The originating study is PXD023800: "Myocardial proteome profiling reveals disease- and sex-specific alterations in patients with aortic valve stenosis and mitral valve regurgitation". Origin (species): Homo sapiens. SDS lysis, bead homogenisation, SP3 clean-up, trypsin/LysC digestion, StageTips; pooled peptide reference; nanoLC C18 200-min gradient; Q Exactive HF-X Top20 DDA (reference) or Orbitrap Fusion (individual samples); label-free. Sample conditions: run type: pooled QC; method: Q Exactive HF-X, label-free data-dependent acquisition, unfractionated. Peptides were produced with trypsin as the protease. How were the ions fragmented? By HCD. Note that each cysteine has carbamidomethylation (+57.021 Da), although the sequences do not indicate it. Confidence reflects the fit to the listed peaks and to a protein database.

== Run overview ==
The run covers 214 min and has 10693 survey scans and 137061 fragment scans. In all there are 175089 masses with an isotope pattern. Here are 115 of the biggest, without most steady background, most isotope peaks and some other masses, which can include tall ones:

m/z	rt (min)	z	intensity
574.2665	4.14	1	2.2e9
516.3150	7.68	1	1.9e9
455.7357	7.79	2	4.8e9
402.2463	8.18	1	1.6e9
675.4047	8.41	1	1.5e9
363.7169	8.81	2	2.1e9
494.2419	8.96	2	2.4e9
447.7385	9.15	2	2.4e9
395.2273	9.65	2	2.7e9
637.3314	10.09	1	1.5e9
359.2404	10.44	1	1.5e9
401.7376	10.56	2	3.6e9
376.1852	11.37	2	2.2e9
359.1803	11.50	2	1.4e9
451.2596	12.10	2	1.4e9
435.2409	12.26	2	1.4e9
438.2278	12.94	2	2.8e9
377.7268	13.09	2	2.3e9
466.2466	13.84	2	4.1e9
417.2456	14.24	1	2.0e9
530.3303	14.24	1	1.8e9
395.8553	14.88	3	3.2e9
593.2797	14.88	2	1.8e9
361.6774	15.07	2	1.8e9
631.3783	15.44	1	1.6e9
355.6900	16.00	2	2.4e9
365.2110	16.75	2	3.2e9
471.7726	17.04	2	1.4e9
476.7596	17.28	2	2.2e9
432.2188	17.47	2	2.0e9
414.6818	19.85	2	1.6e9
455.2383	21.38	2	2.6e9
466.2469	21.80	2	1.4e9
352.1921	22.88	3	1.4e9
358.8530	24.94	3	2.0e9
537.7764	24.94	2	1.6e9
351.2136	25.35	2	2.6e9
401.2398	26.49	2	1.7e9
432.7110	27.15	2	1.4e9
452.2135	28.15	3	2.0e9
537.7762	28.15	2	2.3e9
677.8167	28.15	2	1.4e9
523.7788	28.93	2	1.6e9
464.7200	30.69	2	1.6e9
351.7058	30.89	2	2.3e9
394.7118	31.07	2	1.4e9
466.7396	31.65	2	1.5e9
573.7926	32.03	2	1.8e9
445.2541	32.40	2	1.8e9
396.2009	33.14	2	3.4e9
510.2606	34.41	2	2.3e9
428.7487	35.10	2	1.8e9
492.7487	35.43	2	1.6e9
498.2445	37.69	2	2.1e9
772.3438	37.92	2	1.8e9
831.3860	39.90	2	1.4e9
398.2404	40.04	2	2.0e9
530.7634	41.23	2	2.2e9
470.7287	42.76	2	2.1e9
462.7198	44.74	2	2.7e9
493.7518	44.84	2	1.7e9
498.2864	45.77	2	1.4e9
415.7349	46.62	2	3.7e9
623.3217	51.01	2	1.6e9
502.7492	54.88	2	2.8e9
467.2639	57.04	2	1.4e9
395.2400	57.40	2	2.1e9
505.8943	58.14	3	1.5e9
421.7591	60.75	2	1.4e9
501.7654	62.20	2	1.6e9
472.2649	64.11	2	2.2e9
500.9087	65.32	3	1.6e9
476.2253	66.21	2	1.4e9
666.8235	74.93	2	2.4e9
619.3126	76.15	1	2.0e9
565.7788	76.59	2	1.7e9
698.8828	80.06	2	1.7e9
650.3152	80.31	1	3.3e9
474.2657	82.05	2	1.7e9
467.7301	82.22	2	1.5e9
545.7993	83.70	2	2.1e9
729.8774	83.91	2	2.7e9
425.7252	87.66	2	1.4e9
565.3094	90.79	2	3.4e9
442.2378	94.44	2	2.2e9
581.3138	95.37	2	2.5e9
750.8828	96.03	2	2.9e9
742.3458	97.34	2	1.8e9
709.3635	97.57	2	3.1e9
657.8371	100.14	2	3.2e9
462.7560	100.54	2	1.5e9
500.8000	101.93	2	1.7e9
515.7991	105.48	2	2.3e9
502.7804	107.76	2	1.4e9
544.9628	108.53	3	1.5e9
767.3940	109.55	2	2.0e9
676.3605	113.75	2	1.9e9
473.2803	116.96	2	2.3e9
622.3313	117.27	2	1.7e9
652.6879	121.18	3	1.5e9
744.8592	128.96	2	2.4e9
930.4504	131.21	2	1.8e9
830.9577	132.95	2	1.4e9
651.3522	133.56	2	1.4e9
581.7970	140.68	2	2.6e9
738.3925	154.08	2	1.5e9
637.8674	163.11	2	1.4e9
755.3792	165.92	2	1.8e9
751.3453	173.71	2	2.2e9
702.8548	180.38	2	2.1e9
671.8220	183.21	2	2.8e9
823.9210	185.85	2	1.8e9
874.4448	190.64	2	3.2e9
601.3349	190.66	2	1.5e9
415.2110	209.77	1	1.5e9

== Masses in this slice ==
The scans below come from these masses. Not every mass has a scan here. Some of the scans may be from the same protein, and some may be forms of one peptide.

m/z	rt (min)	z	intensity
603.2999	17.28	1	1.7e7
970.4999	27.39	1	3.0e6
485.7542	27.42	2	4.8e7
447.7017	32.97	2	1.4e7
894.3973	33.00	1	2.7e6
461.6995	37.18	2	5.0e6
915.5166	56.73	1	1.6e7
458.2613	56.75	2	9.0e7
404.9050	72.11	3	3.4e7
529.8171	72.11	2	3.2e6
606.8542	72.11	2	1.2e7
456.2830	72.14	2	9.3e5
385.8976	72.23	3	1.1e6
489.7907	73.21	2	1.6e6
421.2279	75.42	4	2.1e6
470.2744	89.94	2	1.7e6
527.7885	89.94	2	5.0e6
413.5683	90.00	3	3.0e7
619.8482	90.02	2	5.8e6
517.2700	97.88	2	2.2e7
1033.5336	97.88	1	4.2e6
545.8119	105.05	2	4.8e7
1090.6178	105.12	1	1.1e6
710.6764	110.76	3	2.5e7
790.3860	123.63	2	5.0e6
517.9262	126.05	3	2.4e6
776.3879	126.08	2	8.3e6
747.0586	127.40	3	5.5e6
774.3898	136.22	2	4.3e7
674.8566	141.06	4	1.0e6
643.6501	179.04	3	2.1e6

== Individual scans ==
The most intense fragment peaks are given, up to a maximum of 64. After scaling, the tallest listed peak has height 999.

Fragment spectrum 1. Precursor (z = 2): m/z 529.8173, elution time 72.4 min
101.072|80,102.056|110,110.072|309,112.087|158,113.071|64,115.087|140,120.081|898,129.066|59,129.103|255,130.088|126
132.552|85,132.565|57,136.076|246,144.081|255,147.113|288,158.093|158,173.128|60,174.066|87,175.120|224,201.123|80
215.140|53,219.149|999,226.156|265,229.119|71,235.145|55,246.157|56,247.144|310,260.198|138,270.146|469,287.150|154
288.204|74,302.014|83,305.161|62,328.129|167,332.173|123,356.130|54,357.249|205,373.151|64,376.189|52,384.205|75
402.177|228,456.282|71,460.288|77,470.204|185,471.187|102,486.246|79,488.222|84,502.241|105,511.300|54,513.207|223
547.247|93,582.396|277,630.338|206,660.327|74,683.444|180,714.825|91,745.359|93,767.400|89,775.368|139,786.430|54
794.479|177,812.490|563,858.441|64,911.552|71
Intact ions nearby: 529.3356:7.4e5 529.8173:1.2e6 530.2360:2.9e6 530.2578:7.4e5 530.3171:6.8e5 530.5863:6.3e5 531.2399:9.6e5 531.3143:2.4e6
Peak labels:
ion	m/z
y1 +K	147.113
y2 +I	260.198
y3 +P	357.249
y5 +PK	582.396
y6 +T	683.444
y7 +E	812.490
y8 +V	911.552
y8++	456.282
b2 +FV	247.144
b3 +E	376.189
y1-H2O	129.103
y1-NH3	130.088
y7-H2O	794.479
a2	219.149
int. VE-CO	201.123
int. PK	226.156
int. VE	229.119
imm E	102.056
imm F	120.081
Proposed sequence: FVETPKPIK, probability 99%

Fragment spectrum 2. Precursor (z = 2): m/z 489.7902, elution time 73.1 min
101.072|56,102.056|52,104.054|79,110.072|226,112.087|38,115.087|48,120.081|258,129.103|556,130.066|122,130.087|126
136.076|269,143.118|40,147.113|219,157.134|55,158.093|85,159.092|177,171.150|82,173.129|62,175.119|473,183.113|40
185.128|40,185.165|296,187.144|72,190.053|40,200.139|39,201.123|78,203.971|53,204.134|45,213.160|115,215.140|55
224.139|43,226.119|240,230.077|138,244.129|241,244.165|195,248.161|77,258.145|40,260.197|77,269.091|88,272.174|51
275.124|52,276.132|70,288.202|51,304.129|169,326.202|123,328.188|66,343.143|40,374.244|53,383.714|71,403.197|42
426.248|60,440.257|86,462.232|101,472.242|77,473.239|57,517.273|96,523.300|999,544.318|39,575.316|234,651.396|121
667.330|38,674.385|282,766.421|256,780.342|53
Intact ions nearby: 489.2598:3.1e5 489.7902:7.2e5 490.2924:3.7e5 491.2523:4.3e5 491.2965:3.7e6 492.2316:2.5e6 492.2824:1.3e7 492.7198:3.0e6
Peak labels:
ion	m/z
y1 +R	175.119
y2 +P	272.174
y4 +GP	426.248
y5 +P	523.300
y6 +K	651.396
y6++	326.202
y7 +D	766.421
y7++	383.714
y8++ +L	440.257
b2 +VL	213.160
b3 +D	328.188
y1-NH3	158.093
a2	185.165
imm R-NH3	112.087
Proposed sequence: VLDKPGPPR, probability 99%

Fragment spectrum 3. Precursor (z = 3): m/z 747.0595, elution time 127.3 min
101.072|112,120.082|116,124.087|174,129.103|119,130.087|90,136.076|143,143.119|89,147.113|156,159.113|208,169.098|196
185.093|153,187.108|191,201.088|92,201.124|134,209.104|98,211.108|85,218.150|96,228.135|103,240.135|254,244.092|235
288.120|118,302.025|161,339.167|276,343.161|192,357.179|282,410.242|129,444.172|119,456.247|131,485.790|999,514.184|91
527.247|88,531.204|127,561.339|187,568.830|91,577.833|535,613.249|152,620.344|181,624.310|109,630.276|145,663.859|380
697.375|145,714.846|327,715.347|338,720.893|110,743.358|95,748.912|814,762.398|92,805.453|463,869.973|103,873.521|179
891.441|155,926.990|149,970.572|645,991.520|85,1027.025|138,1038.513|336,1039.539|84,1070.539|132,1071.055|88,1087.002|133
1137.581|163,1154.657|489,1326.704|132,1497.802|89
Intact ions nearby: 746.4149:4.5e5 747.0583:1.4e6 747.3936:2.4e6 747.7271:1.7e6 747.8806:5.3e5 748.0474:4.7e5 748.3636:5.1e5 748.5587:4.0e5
Peak labels:
ion	m/z
y1 +K	147.113
y2 +A	218.150
y5 +PVF	561.339
y8 +PSK	873.521
y9 +P	970.572
y9++	485.790
y11 +PS	1154.657
y11++	577.833
y13 +GD	1326.704
y13++	663.859
y15++ +GI	748.912
y16++ +I	805.453
y17++ +E	869.973
y18++ +N	926.990
y19++ +E	991.520
y20++ +A	1027.025
b2 +VS	187.108
b6	630.276
b7 +I	743.358
y1-H2O	129.103
y1-NH3	130.087
y2-NH3	201.124
y11-H2O++	568.830
b2-H2O	169.098
b3-H2O	240.135
b6-NH3	613.249
b21-NH3++	1038.513
a2	159.113
int. PS	185.093
int. AE	201.088
int. GIG	228.135
int. EN	244.092
int. SAE	288.120
int. NEI-H2O	339.167
int. GIGD	343.161
int. NEI	357.179
int. PPSK	410.242
int. AENE	444.172
imm F	120.082
Proposed sequence: VSAENEIGIGDPSPPSKPVFAK, probability 99%

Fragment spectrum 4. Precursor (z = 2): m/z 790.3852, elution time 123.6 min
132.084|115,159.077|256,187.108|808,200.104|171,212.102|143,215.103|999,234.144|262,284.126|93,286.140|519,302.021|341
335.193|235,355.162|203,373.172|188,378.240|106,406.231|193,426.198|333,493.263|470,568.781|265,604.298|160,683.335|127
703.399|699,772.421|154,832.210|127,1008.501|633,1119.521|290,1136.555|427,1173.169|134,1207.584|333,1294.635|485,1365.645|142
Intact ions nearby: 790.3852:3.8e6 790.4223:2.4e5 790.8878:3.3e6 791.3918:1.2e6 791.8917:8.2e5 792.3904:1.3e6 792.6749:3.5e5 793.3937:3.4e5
Peak labels:
ion	m/z
y2 +SK	234.144
y3 +T	335.193
y4 +A	406.231
y5 +S	493.263
y7 +PL	703.399
y9 +W(+31.99)S	1008.501
y10 +Q	1136.555
y10++	568.781
y11 +A	1207.584
y11++	604.298
y12 +S	1294.635
y13 +A	1365.645
y13++	683.335
b2 +DV	215.103
b3 +A	286.140
b4 +S	373.172
y8-H2O	772.421
y10-NH3	1119.521
b4-H2O	355.162
b5-H2O	426.198
a2	187.108
int. AS	159.077
int. AQ	200.104
Proposed sequence: DVASAQW(+31.99)SPLSATSK, probability 90%

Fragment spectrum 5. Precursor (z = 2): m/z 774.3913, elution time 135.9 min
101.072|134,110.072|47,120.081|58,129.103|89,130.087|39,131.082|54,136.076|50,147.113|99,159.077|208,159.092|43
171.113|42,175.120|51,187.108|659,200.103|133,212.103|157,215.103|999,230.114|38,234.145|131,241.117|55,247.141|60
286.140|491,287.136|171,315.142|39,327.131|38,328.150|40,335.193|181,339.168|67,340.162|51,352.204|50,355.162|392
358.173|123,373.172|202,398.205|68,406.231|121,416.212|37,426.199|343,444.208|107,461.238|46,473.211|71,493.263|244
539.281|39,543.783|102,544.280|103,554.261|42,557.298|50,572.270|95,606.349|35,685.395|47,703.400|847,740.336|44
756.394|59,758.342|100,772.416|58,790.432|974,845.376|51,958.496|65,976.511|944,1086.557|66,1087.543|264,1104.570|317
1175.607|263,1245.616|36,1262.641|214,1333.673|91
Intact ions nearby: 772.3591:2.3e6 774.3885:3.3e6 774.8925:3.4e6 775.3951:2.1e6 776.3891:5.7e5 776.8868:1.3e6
Compared with scan 4, the neutral mass is about 31.99 Da lighter. Recurring here: scan 4's b2, b3, b4, y2, y3, y4, y5 and y7. Moved by the same mass: scan 4's y9 to 976.511, y10 to 1104.570, y11 to 1175.607, y12 to 1262.641, y13 to 1333.673.
Peak labels:
ion	m/z
y1 +K	147.113
y2 +S	234.145
y3 +T	335.193
y4 +A	406.231
y5 +S	493.263
y6 +L	606.349
y7 +P	703.400
y7++	352.204
y8 +S	790.432
y9 +W	976.511
y10 +Q	1104.570
y11 +A	1175.607
y12 +S	1262.641
y13 +A	1333.673
b2 +DV	215.103
b3 +A	286.140
b4 +S	373.172
b5 +A	444.208
b6 +Q	572.270
b7 +W	758.342
b8 +S	845.376
y1-H2O	129.103
y1-NH3	130.087
y7-H2O	685.395
y8-H2O	772.416
y9-H2O	958.496
y10-H2O	1086.557
y10-NH3	1087.543
y10-H2O++	543.783
y10-NH3++	544.280
y12-NH3	1245.616
b4-H2O	355.162
b5-H2O	426.199
b6-H2O	554.261
b7-H2O	740.336
a2	187.108
a5	416.212
int. AS-CO	131.082
int. AS	159.077
int. VA	171.113
int. AQ	200.103
int. ASA-H2O	212.103
int. ASA	230.114
int. SAQ	287.136
int. ASAQ	358.173
int. PLSATS	557.298
imm Q	101.072
imm W	159.092
Proposed sequence: DVASAQWSPLSATSK, probability 99%

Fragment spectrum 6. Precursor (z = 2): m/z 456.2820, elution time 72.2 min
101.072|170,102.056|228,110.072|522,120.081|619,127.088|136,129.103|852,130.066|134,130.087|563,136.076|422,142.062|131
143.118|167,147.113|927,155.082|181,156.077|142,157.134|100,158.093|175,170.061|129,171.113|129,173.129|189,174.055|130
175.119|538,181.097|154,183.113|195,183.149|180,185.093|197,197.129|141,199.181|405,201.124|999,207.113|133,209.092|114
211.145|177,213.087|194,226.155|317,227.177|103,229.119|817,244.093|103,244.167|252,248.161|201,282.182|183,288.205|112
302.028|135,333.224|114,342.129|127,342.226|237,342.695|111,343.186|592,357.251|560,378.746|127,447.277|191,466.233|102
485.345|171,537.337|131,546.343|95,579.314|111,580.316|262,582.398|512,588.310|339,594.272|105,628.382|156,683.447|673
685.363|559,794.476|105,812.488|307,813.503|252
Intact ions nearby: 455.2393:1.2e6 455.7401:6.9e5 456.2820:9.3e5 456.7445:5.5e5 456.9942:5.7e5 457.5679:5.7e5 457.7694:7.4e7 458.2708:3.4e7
Against scan 1, this peptide measures about 147.07 Da lighter. The two peak together, so the shorter may have broken off the longer in the ion source. Recurring here: scan 1's y1, y3, y5, y6 and y7. Shifted by that mass: that scan's b3 to 229.119 (b2 here).
Peak labels:
ion	m/z
y1 +K	147.113
y3 +PI	357.251
y4 +K	485.345
y5 +P	582.398
y6 +T	683.447
y6++	342.226
y7 +E	812.488
b2 +VE	229.119
y1-H2O	129.103
y1-NH3	130.087
y6-H2O++	333.224
y7-H2O	794.476
a2	201.124
parent-H2O++	447.277
imm E	102.056
Proposed sequence: VETPKPIK, probability 99%

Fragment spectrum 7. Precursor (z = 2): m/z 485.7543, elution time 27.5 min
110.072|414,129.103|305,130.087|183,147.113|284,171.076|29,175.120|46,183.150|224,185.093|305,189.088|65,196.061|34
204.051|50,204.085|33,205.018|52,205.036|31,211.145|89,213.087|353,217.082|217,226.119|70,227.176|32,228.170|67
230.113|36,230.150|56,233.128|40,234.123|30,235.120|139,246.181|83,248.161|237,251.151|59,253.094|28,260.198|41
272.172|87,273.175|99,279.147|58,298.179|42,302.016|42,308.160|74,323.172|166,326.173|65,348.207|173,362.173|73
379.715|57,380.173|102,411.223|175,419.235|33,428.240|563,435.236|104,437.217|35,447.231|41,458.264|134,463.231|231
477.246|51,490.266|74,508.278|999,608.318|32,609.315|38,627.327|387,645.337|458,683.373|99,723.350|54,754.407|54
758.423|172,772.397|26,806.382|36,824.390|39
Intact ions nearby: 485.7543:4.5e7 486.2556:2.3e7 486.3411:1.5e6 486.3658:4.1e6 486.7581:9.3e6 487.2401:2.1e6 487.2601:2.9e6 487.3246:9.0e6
Peak labels:
ion	m/z
y1 +K	147.113
y2 +T	248.161
y3 +Y	411.223
y4 +P	508.278
y5 +H	645.337
y5++	323.172
y6 +I	758.423
y6++	379.715
y7++ +P	428.240
b2 +DP	213.087
b3 +I	326.173
b4 +H	463.231
b6 +PY	723.350
b7 +T	824.390
y1-H2O	129.103
y1-NH3	130.087
y2-H2O	230.150
y4-H2O	490.266
y5-H2O	627.327
y7-H2O++	419.235
b3-H2O	308.160
b7-H2O	806.382
a2	185.093
a3	298.179
a4	435.236
parent-NH3++	477.246
int. PI-CO	183.150
int. PI	211.145
int. HP	235.120
int. IH	251.151
int. PIH	348.207
int. PYT	362.173
int. PIHPY	608.318
imm H	110.072
Proposed sequence: DPIHPYTK, probability 99%

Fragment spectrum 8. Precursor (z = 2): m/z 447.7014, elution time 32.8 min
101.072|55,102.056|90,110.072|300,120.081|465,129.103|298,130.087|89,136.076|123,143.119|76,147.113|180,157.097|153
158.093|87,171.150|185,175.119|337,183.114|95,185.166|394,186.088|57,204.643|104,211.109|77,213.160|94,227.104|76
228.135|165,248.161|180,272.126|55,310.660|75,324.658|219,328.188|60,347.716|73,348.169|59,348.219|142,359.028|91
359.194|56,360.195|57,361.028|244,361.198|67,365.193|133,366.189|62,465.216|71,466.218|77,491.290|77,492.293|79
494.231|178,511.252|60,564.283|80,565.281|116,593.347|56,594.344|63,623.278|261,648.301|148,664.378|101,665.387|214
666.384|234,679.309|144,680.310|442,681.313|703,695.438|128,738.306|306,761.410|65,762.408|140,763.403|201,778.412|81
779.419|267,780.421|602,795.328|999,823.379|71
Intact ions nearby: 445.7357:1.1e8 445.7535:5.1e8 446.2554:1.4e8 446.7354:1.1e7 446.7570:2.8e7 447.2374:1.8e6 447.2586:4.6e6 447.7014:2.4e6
Peak labels:
ion	m/z
y1 +R	175.119
y2 +W(+3.99)	365.193
y3 +E	494.231
y4 +E	623.278
y5 +D	738.306
y6 +G	795.328
b2 +VG	157.097
b3 +D	272.126
y1-NH3	158.093
y2-NH3	348.169
a2	129.103
imm E	102.056
Proposed sequence: VGDEEW(+3.99)R, probability 90%

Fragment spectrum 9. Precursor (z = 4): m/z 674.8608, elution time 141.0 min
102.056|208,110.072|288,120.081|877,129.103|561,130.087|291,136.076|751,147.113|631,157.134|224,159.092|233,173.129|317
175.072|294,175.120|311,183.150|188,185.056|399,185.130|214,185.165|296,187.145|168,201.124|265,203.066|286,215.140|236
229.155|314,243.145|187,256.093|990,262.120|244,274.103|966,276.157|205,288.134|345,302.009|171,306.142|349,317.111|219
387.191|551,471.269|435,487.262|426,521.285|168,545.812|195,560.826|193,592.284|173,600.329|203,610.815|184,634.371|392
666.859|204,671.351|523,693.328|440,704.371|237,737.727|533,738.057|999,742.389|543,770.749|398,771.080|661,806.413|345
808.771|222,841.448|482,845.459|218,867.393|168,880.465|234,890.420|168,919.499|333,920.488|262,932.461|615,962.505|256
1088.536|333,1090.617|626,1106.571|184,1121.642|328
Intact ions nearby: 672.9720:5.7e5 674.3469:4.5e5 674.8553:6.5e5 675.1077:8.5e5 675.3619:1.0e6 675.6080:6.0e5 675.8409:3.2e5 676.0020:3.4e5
Peak labels:
ion	m/z
y1 +K	147.113
y2 +E	276.157
y7	880.465
y9 +PI	1090.617
y9++	545.812
y15++	841.448
y17++ +NK	962.505
y19+++ +TW	737.727
y20+++ +V	770.749
b2 +DS	203.066
b3 +A	274.103
b4 +L	387.191
y1-H2O	129.103
y1-NH3	130.087
b2-H2O	185.056
b3-H2O	256.093
a2	175.072
int. GGK	243.145
int. PHDGGK	592.284
imm E	102.056
imm H	110.072
imm Y	136.076
imm W	159.092
y19+++ isotope	738.057
y20+++ isotope	771.080
Proposed sequence: DSALVTWNKPHDGGKPITNYILEK, probability 90%

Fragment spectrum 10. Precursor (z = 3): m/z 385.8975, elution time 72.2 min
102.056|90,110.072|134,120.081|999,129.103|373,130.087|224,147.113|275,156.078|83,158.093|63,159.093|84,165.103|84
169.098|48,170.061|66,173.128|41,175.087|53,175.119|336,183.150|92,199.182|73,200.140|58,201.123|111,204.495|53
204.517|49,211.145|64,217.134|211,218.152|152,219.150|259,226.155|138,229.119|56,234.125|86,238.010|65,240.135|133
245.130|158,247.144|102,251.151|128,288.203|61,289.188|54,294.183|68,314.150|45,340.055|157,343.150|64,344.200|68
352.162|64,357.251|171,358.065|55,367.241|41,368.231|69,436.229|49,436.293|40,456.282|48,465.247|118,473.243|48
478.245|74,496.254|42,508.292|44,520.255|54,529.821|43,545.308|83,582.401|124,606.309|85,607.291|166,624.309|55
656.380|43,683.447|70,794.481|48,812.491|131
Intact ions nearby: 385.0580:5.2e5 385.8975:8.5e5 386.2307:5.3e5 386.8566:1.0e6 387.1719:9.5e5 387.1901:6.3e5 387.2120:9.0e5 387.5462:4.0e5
Compared with scan 1, this peptide measures about 97.05 Da heavier. Shared peaks include scan 1's y1, y3, y5, y6, y7 and y8++. Moved by the same mass: scan 1's b2 to 344.200 (b3 here), b3 to 473.243 (b4 here).
Peak labels:
ion	m/z
y1 +K	147.113
y3 +PI	357.251
y5 +PK	582.401
y6 +T	683.447
y7 +E	812.491
y8++ +V	456.282
y9++ +F	529.821
b2 +PF	245.130
b3 +V	344.200
b4 +E	473.243
y1-H2O	129.103
y1-NH3	130.087
y7-H2O	794.481
a2	217.134
int. PKPI	436.293
imm E	102.056
imm F	120.081
Proposed sequence: PFVETPKPIK, probability 99%

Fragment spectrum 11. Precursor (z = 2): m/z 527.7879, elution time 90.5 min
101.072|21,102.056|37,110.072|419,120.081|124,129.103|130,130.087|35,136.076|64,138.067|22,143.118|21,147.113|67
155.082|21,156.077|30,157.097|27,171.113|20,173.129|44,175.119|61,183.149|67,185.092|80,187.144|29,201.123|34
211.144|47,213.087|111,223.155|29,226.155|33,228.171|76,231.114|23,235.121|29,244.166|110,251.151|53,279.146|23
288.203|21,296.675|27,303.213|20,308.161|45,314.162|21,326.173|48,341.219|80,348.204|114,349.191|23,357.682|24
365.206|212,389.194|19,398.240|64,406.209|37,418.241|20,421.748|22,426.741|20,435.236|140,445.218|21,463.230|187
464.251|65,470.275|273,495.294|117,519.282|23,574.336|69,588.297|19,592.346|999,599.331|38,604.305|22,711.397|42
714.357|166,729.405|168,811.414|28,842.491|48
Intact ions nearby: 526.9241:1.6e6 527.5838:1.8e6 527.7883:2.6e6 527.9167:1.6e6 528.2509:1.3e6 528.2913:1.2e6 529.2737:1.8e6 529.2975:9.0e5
Peak labels:
ion	m/z
y1 +K	147.113
y2 +P	244.166
y3 +P	341.219
y4 +G	398.240
y5 +P	495.294
y6 +P	592.346
y6++	296.675
y7 +H	729.405
y7++	365.206
y8 +L	842.491
y8++	421.748
y9++ +P	470.275
b2 +DP	213.087
b3 +L	326.173
b4 +H	463.230
b7 +PPG	714.357
b7++	357.682
b8 +P	811.414
b8++	406.209
y1-H2O	129.103
y1-NH3	130.087
y2-H2O	226.155
b3-H2O	308.161
b4-H2O	445.218
a2	185.092
a4	435.236
int. PG	155.082
int. PL-CO	183.149
int. PL	211.144
int. LH-CO	223.155
int. HP	235.121
int. LH	251.151
int. PLH	348.204
int. HPPG	389.194
int. PLHPPG	599.331
imm H	110.072
Proposed sequence: DPLHPPGPPK, probability 99%

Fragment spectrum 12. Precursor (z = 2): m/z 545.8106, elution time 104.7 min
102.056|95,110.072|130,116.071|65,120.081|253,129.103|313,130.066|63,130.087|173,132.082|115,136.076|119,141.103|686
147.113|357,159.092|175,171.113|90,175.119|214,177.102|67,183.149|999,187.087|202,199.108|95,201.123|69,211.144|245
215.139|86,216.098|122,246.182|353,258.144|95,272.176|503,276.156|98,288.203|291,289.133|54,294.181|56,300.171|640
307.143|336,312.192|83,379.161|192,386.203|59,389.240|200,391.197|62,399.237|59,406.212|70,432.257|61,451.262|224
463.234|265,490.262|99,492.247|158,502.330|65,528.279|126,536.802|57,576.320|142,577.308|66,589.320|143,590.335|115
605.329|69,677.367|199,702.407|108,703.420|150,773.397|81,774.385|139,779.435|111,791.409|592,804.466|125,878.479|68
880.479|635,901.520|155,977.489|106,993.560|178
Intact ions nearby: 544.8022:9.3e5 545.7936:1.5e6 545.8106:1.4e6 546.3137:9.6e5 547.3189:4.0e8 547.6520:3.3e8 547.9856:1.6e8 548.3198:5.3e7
Compared with scan 9, this peptide measures about 1605.81 Da lighter. The peaks in common include scan 9's y1, y2 and y7.
Peak labels:
ion	m/z
y1 +K	147.113
y2 +E	276.156
y3 +L	389.240
y6 +NYI	779.435
y7 +T	880.479
y8 +I	993.560
b2 +PI	211.144
b3 +T	312.192
y1-H2O	129.103
y1-NH3	130.087
y2-H2O	258.144
b3-H2O	294.181
a2	183.149
parent-H2O++	536.802
int. TNY	379.161
int. NYI	391.197
int. ITNY	492.247
imm E	102.056
imm Y	136.076
Proposed sequence: PITNYILEK, probability 99%

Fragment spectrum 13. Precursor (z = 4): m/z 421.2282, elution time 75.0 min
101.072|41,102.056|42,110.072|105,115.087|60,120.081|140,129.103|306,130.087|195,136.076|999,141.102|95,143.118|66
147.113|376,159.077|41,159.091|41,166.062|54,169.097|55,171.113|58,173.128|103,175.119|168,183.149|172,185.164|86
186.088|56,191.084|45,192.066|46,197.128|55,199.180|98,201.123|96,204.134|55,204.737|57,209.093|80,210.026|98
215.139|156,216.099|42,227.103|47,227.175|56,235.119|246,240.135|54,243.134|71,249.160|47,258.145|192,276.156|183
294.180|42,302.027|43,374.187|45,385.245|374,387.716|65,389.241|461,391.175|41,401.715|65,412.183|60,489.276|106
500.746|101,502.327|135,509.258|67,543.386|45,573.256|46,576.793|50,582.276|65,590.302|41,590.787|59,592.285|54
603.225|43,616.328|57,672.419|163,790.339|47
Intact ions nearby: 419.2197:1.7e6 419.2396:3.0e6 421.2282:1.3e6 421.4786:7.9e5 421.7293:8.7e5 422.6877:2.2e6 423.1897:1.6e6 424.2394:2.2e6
Compared with scan 12, the neutral mass is about 591.28 Da heavier. Shared peaks include scan 12's y1, y2 and y3.
Peak labels:
ion	m/z
y1 +K	147.113
y2 +E	276.156
y3 +L	389.241
y4 +I	502.327
b2 +PH	235.119
b6	592.285
b8++ +PI	401.715
b10++ +TN	509.258
b11++ +Y	590.787
y1-H2O	129.103
y1-NH3	130.087
y2-H2O	258.145
b10-NH3++	500.746
b11-NH3++	582.276
int. IT-H2O	197.128
int. IL-CO	199.180
int. IT	215.139
int. TN	216.099
int. IL	227.175
int. LE	243.134
imm E	102.056
imm H	110.072
imm Y	136.076
Proposed sequence: PHDGGKPITNYILEK, probability 99%

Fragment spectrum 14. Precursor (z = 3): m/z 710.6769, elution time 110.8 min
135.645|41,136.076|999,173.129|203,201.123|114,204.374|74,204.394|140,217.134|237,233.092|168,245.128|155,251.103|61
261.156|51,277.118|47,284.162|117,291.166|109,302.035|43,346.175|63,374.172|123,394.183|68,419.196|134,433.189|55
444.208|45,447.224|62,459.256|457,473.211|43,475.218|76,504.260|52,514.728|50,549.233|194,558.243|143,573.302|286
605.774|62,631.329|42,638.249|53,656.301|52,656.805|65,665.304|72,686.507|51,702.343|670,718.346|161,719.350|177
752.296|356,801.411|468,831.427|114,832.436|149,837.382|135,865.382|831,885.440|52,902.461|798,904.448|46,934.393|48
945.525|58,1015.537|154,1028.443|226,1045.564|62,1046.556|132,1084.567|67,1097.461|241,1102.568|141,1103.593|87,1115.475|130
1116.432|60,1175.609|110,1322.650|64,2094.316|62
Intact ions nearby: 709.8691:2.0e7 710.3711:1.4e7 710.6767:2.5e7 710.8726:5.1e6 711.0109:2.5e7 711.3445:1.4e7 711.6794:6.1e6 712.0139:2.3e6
Peak labels:
ion	m/z
y3 +GSK	291.166
y5 +PA	459.256
y6 +N	573.302
y7 +E	702.343
y8 +V	801.411
y9 +T	902.461
y10 +L	1015.537
y11 +S	1102.568
b4	394.183
b6 +ED	638.249
b8 +GG	752.296
b9 +I	865.382
b9++	433.189
b10 +Y	1028.443
b10++	514.728
b11 +S	1115.475
b11++	558.243
b13++ +LT	665.304
y9-NH3	885.440
y11-H2O	1084.567
b11-H2O	1097.461
b11-H2O++	549.233
b12-H2O++	605.774
b13-H2O++	656.301
b13-NH3++	656.805
a9	837.382
int. SL-CO	173.129
int. SL	201.123
int. YS-H2O	233.092
int. YS	251.103
int. TVEN	444.208
imm Y	136.076
Proposed sequence: NAAHEDGGIYSLTVENPAGSK, probability 99%

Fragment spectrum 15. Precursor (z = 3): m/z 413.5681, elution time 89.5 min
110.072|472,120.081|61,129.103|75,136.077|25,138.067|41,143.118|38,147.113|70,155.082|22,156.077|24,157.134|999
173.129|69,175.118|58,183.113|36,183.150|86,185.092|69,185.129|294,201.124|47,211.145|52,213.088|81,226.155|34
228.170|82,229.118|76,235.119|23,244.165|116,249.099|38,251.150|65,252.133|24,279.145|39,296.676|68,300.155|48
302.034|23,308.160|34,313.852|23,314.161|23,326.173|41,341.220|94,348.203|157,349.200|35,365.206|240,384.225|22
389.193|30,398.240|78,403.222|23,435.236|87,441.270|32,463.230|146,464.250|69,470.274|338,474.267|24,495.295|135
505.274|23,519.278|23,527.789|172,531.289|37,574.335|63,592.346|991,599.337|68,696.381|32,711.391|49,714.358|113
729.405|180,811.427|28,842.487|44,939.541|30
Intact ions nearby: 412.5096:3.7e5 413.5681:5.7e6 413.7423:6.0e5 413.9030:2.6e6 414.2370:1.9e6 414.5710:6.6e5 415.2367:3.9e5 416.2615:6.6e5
Relative to scan 11, the neutral mass is about 184.12 Da heavier. Shared peaks include scan 11's y4, y5, y6, y6++, y7, y7++, y8 and y9++.
Peak labels:
ion	m/z
y1 +K	147.113
y2 +P	244.165
y3 +P	341.220
y4 +G	398.240
y5 +P	495.295
y6 +P	592.346
y6++	296.676
y7 +H	729.405
y7++	365.206
y8 +L	842.487
y9 +P	939.541
y9++	470.274
y9+++	313.852
y10++ +D	527.789
b2 +AL	185.129
b3 +D	300.155
y1-H2O	129.103
y2-H2O	226.155
y10-NH3++	519.278
a2	157.134
int. PG	155.082
int. PL-CO	183.150
int. DP-CO	185.092
int. LD-CO	201.124
int. PL	211.145
int. DP	213.088
int. LD	229.118
int. HP	235.119
int. LH	251.150
int. PPG	252.133
int. LDP	326.173
int. PLH	348.203
int. HPPG	389.193
int. DPLH	463.230
imm H	110.072
Proposed sequence: ALDPLHPPGPPK, probability 99%

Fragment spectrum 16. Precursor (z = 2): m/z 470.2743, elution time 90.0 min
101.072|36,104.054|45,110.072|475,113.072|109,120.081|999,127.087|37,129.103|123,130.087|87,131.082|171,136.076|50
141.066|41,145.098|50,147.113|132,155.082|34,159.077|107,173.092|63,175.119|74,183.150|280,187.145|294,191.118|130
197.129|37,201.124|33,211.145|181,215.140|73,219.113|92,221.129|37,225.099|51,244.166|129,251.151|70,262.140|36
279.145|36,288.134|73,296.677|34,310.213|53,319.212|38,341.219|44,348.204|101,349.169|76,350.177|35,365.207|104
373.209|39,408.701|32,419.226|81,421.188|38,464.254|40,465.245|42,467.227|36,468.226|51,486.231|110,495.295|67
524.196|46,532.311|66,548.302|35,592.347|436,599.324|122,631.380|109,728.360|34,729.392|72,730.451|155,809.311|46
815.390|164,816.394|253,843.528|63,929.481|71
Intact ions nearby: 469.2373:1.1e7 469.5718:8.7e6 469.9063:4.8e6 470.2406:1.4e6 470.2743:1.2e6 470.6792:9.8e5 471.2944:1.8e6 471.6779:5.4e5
Relative to scan 11, this peptide measures about 115.03 Da lighter. The two peak together, so the shorter may have broken off the longer in the ion source. Shared peaks include that scan's y1, y2, y3, y5, y6, y6++ and y7++. Shifted by that mass: scan 11's b3 to 211.145 (b2 here), b4 to 348.204 (b3 here).
Peak labels:
ion	m/z
y1 +K	147.113
y2 +P	244.166
y3 +P	341.219
y5 +PG	495.295
y6 +P	592.347
y6++	296.677
y7++ +H	365.207
b2 +PL	211.145
b3 +H	348.204
y1-H2O	129.103
y1-NH3	130.087
a2	183.150
imm H	110.072
Proposed sequence: PLHPPGPPK, probability 99%

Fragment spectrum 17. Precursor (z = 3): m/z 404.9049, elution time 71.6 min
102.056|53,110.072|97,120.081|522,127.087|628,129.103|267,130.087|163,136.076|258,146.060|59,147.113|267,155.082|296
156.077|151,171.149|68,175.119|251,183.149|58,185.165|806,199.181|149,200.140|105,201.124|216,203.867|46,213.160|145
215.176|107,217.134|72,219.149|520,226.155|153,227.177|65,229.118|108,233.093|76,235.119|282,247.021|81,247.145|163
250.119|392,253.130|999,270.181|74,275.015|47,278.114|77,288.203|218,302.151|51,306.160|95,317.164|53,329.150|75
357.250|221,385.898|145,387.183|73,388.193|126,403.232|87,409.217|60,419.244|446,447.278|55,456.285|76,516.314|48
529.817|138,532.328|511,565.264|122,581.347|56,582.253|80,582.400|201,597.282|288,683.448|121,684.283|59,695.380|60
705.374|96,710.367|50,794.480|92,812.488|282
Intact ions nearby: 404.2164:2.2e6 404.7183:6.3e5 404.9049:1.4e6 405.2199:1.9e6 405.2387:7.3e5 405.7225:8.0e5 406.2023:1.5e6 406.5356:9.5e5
Relative to scan 10, the neutral mass is about 57.02 Da heavier. Shared peaks include that scan's y1, y3, y5, y6, y7, y8++ and y9++. Moved by the same mass: scan 10's b2 to 302.151 (b3 here).
Peak labels:
ion	m/z
y1 +K	147.113
y3 +PI	357.250
y5 +PK	582.400
y6 +T	683.448
y7 +E	812.488
y8++ +V	456.285
y9++ +F	529.817
y10+++ +P	385.898
b2 +GP	155.082
b3 +F	302.151
y1-H2O	129.103
y1-NH3	130.087
y7-H2O	794.480
y8-H2O++	447.278
a2	127.087
imm E	102.056
imm F	120.081
Proposed sequence: GPFVETPKPIK, probability 99%

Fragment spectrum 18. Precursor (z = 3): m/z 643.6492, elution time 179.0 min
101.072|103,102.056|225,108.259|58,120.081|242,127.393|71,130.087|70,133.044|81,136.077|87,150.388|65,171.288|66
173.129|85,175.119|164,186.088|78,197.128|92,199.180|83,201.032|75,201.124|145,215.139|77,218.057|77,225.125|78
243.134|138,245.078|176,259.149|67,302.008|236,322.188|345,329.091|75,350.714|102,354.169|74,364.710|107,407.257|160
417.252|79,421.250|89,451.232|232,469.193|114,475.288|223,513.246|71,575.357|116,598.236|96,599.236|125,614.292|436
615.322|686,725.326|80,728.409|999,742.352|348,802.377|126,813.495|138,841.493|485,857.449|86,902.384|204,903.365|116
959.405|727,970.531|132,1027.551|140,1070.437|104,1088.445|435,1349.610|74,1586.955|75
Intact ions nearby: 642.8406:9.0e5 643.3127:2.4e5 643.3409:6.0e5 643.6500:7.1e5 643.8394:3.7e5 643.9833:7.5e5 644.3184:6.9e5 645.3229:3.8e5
Peak labels:
ion	m/z
y1 +R	175.119
y2 +F	322.188
y3 +E	451.232
y4 +Y	614.292
y5 +Q	742.352
y6 +C	902.384
y7 +G	959.405
y8 +E	1088.445
b5	615.322
b6 +L	728.409
b6++	364.710
b7 +L	841.493
b7++	421.250
b8 +E	970.531
b9 +G	1027.551
y5-NH3	725.326
y8-H2O	1070.437
a7	813.495
int. VP	197.128
int. LE-CO	215.139
int. LE-H2O	225.125
int. LE	243.134
imm Q	101.072
imm E	102.056
imm F	120.081
imm C(cam)	133.044
imm Y	136.077
Proposed sequence: FRVPDLLEGCQYEFR, probability 99%

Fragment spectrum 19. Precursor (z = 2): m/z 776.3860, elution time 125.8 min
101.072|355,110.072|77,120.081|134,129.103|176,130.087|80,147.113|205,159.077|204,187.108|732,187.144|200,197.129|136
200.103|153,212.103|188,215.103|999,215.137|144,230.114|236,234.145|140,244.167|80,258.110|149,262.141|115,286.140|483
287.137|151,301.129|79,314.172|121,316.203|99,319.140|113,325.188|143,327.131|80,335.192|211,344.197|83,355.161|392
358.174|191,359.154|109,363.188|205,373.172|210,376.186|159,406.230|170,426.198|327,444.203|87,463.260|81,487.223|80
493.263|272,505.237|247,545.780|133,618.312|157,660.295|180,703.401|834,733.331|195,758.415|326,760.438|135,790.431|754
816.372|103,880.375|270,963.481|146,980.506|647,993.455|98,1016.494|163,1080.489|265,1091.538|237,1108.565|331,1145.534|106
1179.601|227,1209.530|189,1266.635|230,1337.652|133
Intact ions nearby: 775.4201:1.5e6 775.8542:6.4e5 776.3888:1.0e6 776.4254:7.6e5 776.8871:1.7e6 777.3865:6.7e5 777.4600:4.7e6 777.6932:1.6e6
Relative to scan 5, the neutral mass is about 3.99 Da heavier. Shared peaks include that scan's b4, y1, y2, y3, y4, y5, y7 and y8. Moved by the same mass: scan 5's y9 to 980.506, y10 to 1108.565, y11 to 1179.601, y12 to 1266.635.
Peak labels:
ion	m/z
y1 +K	147.113
y2 +S	234.145
y3 +T	335.192
y4 +A	406.230
y5 +S	493.263
y7 +PL	703.401
y8 +S	790.431
y9 +W(+3.99)	980.506
y10 +Q	1108.565
y11 +A	1179.601
y12 +S	1266.635
b2 +DV	215.103
b3 +A	286.140
b4 +S	373.172
y1-H2O	129.103
y1-NH3	130.087
y9-NH3	963.481
y10-NH3	1091.538
y10-H2O++	545.780
b4-H2O	355.161
b5-H2O	426.198
a2	187.108
int. AS	159.077
int. AQ	200.103
int. ASA-H2O	212.103
int. ASA	230.114
int. SAQ	287.137
int. QW(+3.99)	319.140
int. ASAQ	358.174
imm Q	101.072
Proposed sequence: DVASAQW(+3.99)SPLSATSK, probability 90%

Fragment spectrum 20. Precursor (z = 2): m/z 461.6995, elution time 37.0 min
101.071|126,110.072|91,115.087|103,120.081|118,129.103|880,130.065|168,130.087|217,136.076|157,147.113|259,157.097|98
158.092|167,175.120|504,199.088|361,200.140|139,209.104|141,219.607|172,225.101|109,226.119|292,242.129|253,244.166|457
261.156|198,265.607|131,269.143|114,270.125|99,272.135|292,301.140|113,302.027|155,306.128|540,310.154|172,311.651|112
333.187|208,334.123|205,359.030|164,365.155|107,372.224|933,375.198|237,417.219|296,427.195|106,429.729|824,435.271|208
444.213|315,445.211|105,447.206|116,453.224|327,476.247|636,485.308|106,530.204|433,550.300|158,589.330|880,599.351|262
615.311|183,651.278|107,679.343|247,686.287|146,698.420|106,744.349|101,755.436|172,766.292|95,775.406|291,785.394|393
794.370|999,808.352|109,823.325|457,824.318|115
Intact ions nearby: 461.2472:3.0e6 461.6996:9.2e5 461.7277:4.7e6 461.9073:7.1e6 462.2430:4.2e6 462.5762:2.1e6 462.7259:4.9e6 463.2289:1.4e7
Relative to scan 8, this peptide measures about 28.00 Da heavier. Shared peaks include scan 8's b2 and y1. Shifted by that mass: scan 8's y4 to 651.278, y5 to 766.292, y6 to 823.325.
Peak labels:
ion	m/z
y1 +R	175.120
y4 +EEW(+31.99)	651.278
y5 +D	766.292
y6 +G	823.325
b2 +VG	157.097
b5 +DEE	530.204
y1-NH3	158.092
a2	129.103
Proposed sequence: VGDEEW(+31.99)R, probability 70%

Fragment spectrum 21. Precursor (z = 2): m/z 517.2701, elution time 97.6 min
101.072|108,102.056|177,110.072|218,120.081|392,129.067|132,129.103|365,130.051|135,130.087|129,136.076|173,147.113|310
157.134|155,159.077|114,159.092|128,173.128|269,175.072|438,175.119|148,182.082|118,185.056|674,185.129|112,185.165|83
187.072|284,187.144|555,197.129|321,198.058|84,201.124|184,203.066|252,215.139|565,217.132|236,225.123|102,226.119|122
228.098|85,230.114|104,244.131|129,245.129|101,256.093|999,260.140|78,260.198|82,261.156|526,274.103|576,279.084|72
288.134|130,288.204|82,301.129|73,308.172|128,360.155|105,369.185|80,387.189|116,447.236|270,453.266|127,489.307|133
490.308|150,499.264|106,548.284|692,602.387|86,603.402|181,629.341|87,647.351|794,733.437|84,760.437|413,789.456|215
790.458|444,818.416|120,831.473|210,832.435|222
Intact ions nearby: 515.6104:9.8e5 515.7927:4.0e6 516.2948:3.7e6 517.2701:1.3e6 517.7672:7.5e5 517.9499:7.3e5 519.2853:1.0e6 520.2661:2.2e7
Relative to scan 9, this peptide measures about 1662.89 Da lighter. Recurring here: scan 9's b2, b3, b4 and y1.
Peak labels:
ion	m/z
y1 +K	147.113
y2 +N	261.156
y3 +W	447.236
y4 +T	548.284
y5 +V	647.351
y6 +L	760.437
y7 +A	831.473
b2 +DS	203.066
b3 +A	274.103
b4 +L	387.189
y1-H2O	129.103
y1-NH3	130.087
y2-NH3	244.131
y5-H2O	629.341
b2-H2O	185.056
b3-H2O	256.093
a2	175.072
int. AL-CO	157.134
int. SA	159.077
int. VT-CO	173.128
int. AL	185.129
int. VT	201.124
int. TW-CO	260.140
int. TW	288.134
int. WN	301.129
imm W	159.092
Proposed sequence: DSALVTWNK, probability 99%

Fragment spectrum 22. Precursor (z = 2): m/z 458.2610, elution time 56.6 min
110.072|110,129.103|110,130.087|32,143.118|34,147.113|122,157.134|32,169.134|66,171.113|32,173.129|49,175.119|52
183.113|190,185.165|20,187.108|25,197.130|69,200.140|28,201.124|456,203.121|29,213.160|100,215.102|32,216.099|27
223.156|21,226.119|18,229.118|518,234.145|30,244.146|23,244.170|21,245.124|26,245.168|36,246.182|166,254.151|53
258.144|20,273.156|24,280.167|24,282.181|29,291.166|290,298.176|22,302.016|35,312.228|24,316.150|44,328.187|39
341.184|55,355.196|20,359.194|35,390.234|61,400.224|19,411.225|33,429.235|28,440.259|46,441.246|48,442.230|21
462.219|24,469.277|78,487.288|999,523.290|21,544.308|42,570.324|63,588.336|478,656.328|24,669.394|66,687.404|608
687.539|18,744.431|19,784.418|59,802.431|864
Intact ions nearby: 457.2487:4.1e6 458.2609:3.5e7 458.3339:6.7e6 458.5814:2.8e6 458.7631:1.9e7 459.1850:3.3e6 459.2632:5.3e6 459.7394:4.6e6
Peak labels:
ion	m/z
y1 +K	147.113
y2 +S	234.145
y3 +G	291.166
y4 +V	390.234
y5 +P	487.288
y5++	244.146
y6 +T	588.336
y7 +V	687.404
y8 +D	802.431
b2 +ID	229.118
b3 +V	328.187
b4 +T	429.235
y1-H2O	129.103
y1-NH3	130.087
y3-H2O	273.156
y4-NH3++	187.108
y5-H2O	469.277
y6-H2O	570.324
y7-H2O	669.394
y8-H2O	784.418
b4-H2O	411.225
a2	201.124
int. PV-CO	169.134
int. PV	197.130
int. DV	215.102
int. PVG	254.151
int. VTP-H2O	280.167
int. VTP	298.176
int. DVT	316.150
int. PVGS	341.184
int. TPVG	355.196
Proposed sequence: IDVTPVGSK, probability 99%

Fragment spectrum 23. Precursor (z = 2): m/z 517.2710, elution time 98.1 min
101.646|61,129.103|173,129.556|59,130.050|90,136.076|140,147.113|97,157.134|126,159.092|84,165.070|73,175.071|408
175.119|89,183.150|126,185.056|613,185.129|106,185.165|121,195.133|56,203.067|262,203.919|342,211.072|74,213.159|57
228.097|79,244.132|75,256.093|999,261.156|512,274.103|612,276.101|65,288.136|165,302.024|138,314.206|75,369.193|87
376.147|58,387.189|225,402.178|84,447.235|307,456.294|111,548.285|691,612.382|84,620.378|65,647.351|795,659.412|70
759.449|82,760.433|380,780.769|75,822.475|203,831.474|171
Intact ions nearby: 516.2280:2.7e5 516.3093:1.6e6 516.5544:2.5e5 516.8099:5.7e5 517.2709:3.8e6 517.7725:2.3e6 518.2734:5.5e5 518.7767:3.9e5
Same precursor as scan 21. The peaks in common include scan 21's b4, y1, y2, y3, y4, y5, y6 and y7.
Peak labels:
ion	m/z
y1 +K	147.113
y2 +N	261.156
y3 +W	447.235
y4 +T	548.285
y5 +V	647.351
y6 +L	760.433
y7 +A	831.474
b2 +DS	203.067
b3 +A	274.103
b4 +L	387.189
y1-H2O	129.103
y2-NH3	244.132
b2-H2O	185.056
b3-H2O	256.093
a2	175.071
int. AL-CO	157.134
int. AL	185.129
int. LV-CO	185.165
int. LV	213.159
int. TW	288.136
int. LVT	314.206
int. TWN	402.178
imm W	159.092
Proposed sequence: DSALVTWNK, probability 99%

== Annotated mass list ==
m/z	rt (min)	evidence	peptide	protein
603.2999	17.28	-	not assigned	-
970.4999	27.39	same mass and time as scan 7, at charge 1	DPIHPYTK	TTN
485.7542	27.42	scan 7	DPIHPYTK	TTN
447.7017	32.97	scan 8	VGDEEW(+3.99)R	TTN
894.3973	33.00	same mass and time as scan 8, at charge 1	VGDEEW(+3.99)R	TTN
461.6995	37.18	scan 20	VGDEEW(+31.99)R (uncertain)	TTN, if the peptide is right
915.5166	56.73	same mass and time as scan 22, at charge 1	IDVTPVGSK	TTN
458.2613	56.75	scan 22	IDVTPVGSK	TTN
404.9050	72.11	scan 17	GPFVETPKPIK	TTN
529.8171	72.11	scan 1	FVETPKPIK	TTN
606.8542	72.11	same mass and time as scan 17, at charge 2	GPFVETPKPIK	TTN
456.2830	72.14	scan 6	VETPKPIK	TTN
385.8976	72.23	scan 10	PFVETPKPIK	TTN
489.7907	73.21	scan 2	VLDKPGPPR	TTN
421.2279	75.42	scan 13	PHDGGKPITNYILEK	TTN
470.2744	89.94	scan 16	PLHPPGPPK	TTN
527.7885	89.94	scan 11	DPLHPPGPPK	TTN
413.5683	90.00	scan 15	ALDPLHPPGPPK	TTN
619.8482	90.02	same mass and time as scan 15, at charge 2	ALDPLHPPGPPK	TTN
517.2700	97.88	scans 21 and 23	DSALVTWNK	TTN
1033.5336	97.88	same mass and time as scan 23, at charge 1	DSALVTWNK	TTN
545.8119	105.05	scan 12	PITNYILEK	TTN
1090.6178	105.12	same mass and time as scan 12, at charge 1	PITNYILEK	TTN
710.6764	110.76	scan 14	NAAHEDGGIYSLTVENPAGSK	TTN
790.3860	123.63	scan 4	DVASAQW(+31.99)SPLSATSK	TTN
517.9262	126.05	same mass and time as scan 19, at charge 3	DVASAQW(+3.99)SPLSATSK	TTN
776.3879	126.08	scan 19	DVASAQW(+3.99)SPLSATSK	TTN
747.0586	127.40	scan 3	VSAENEIGIGDPSPPSKPVFAK	TTN
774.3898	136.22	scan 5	DVASAQWSPLSATSK	TTN
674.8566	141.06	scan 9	DSALVTWNKPHDGGKPITNYILEK	TTN
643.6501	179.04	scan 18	FRVPDLLEGCQYEFR	TTN

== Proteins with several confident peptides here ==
- Scans 1, 2, 3, 4, 5, 6, 7, 8, 9, 10, 11, 12, 13, 14, 15, 16, 17, 18, 19, 21, 22 and 23: 19 peptides of Titin (TTN, Q8WZ42). These scans cover residues 17953-17976, 17990-18034, 18081-18087, 18192-18200, 18205-18225, 18233-18241, 18277-18291 and 18319-18341 of its 34350 residues. Scan 20 may belong here too.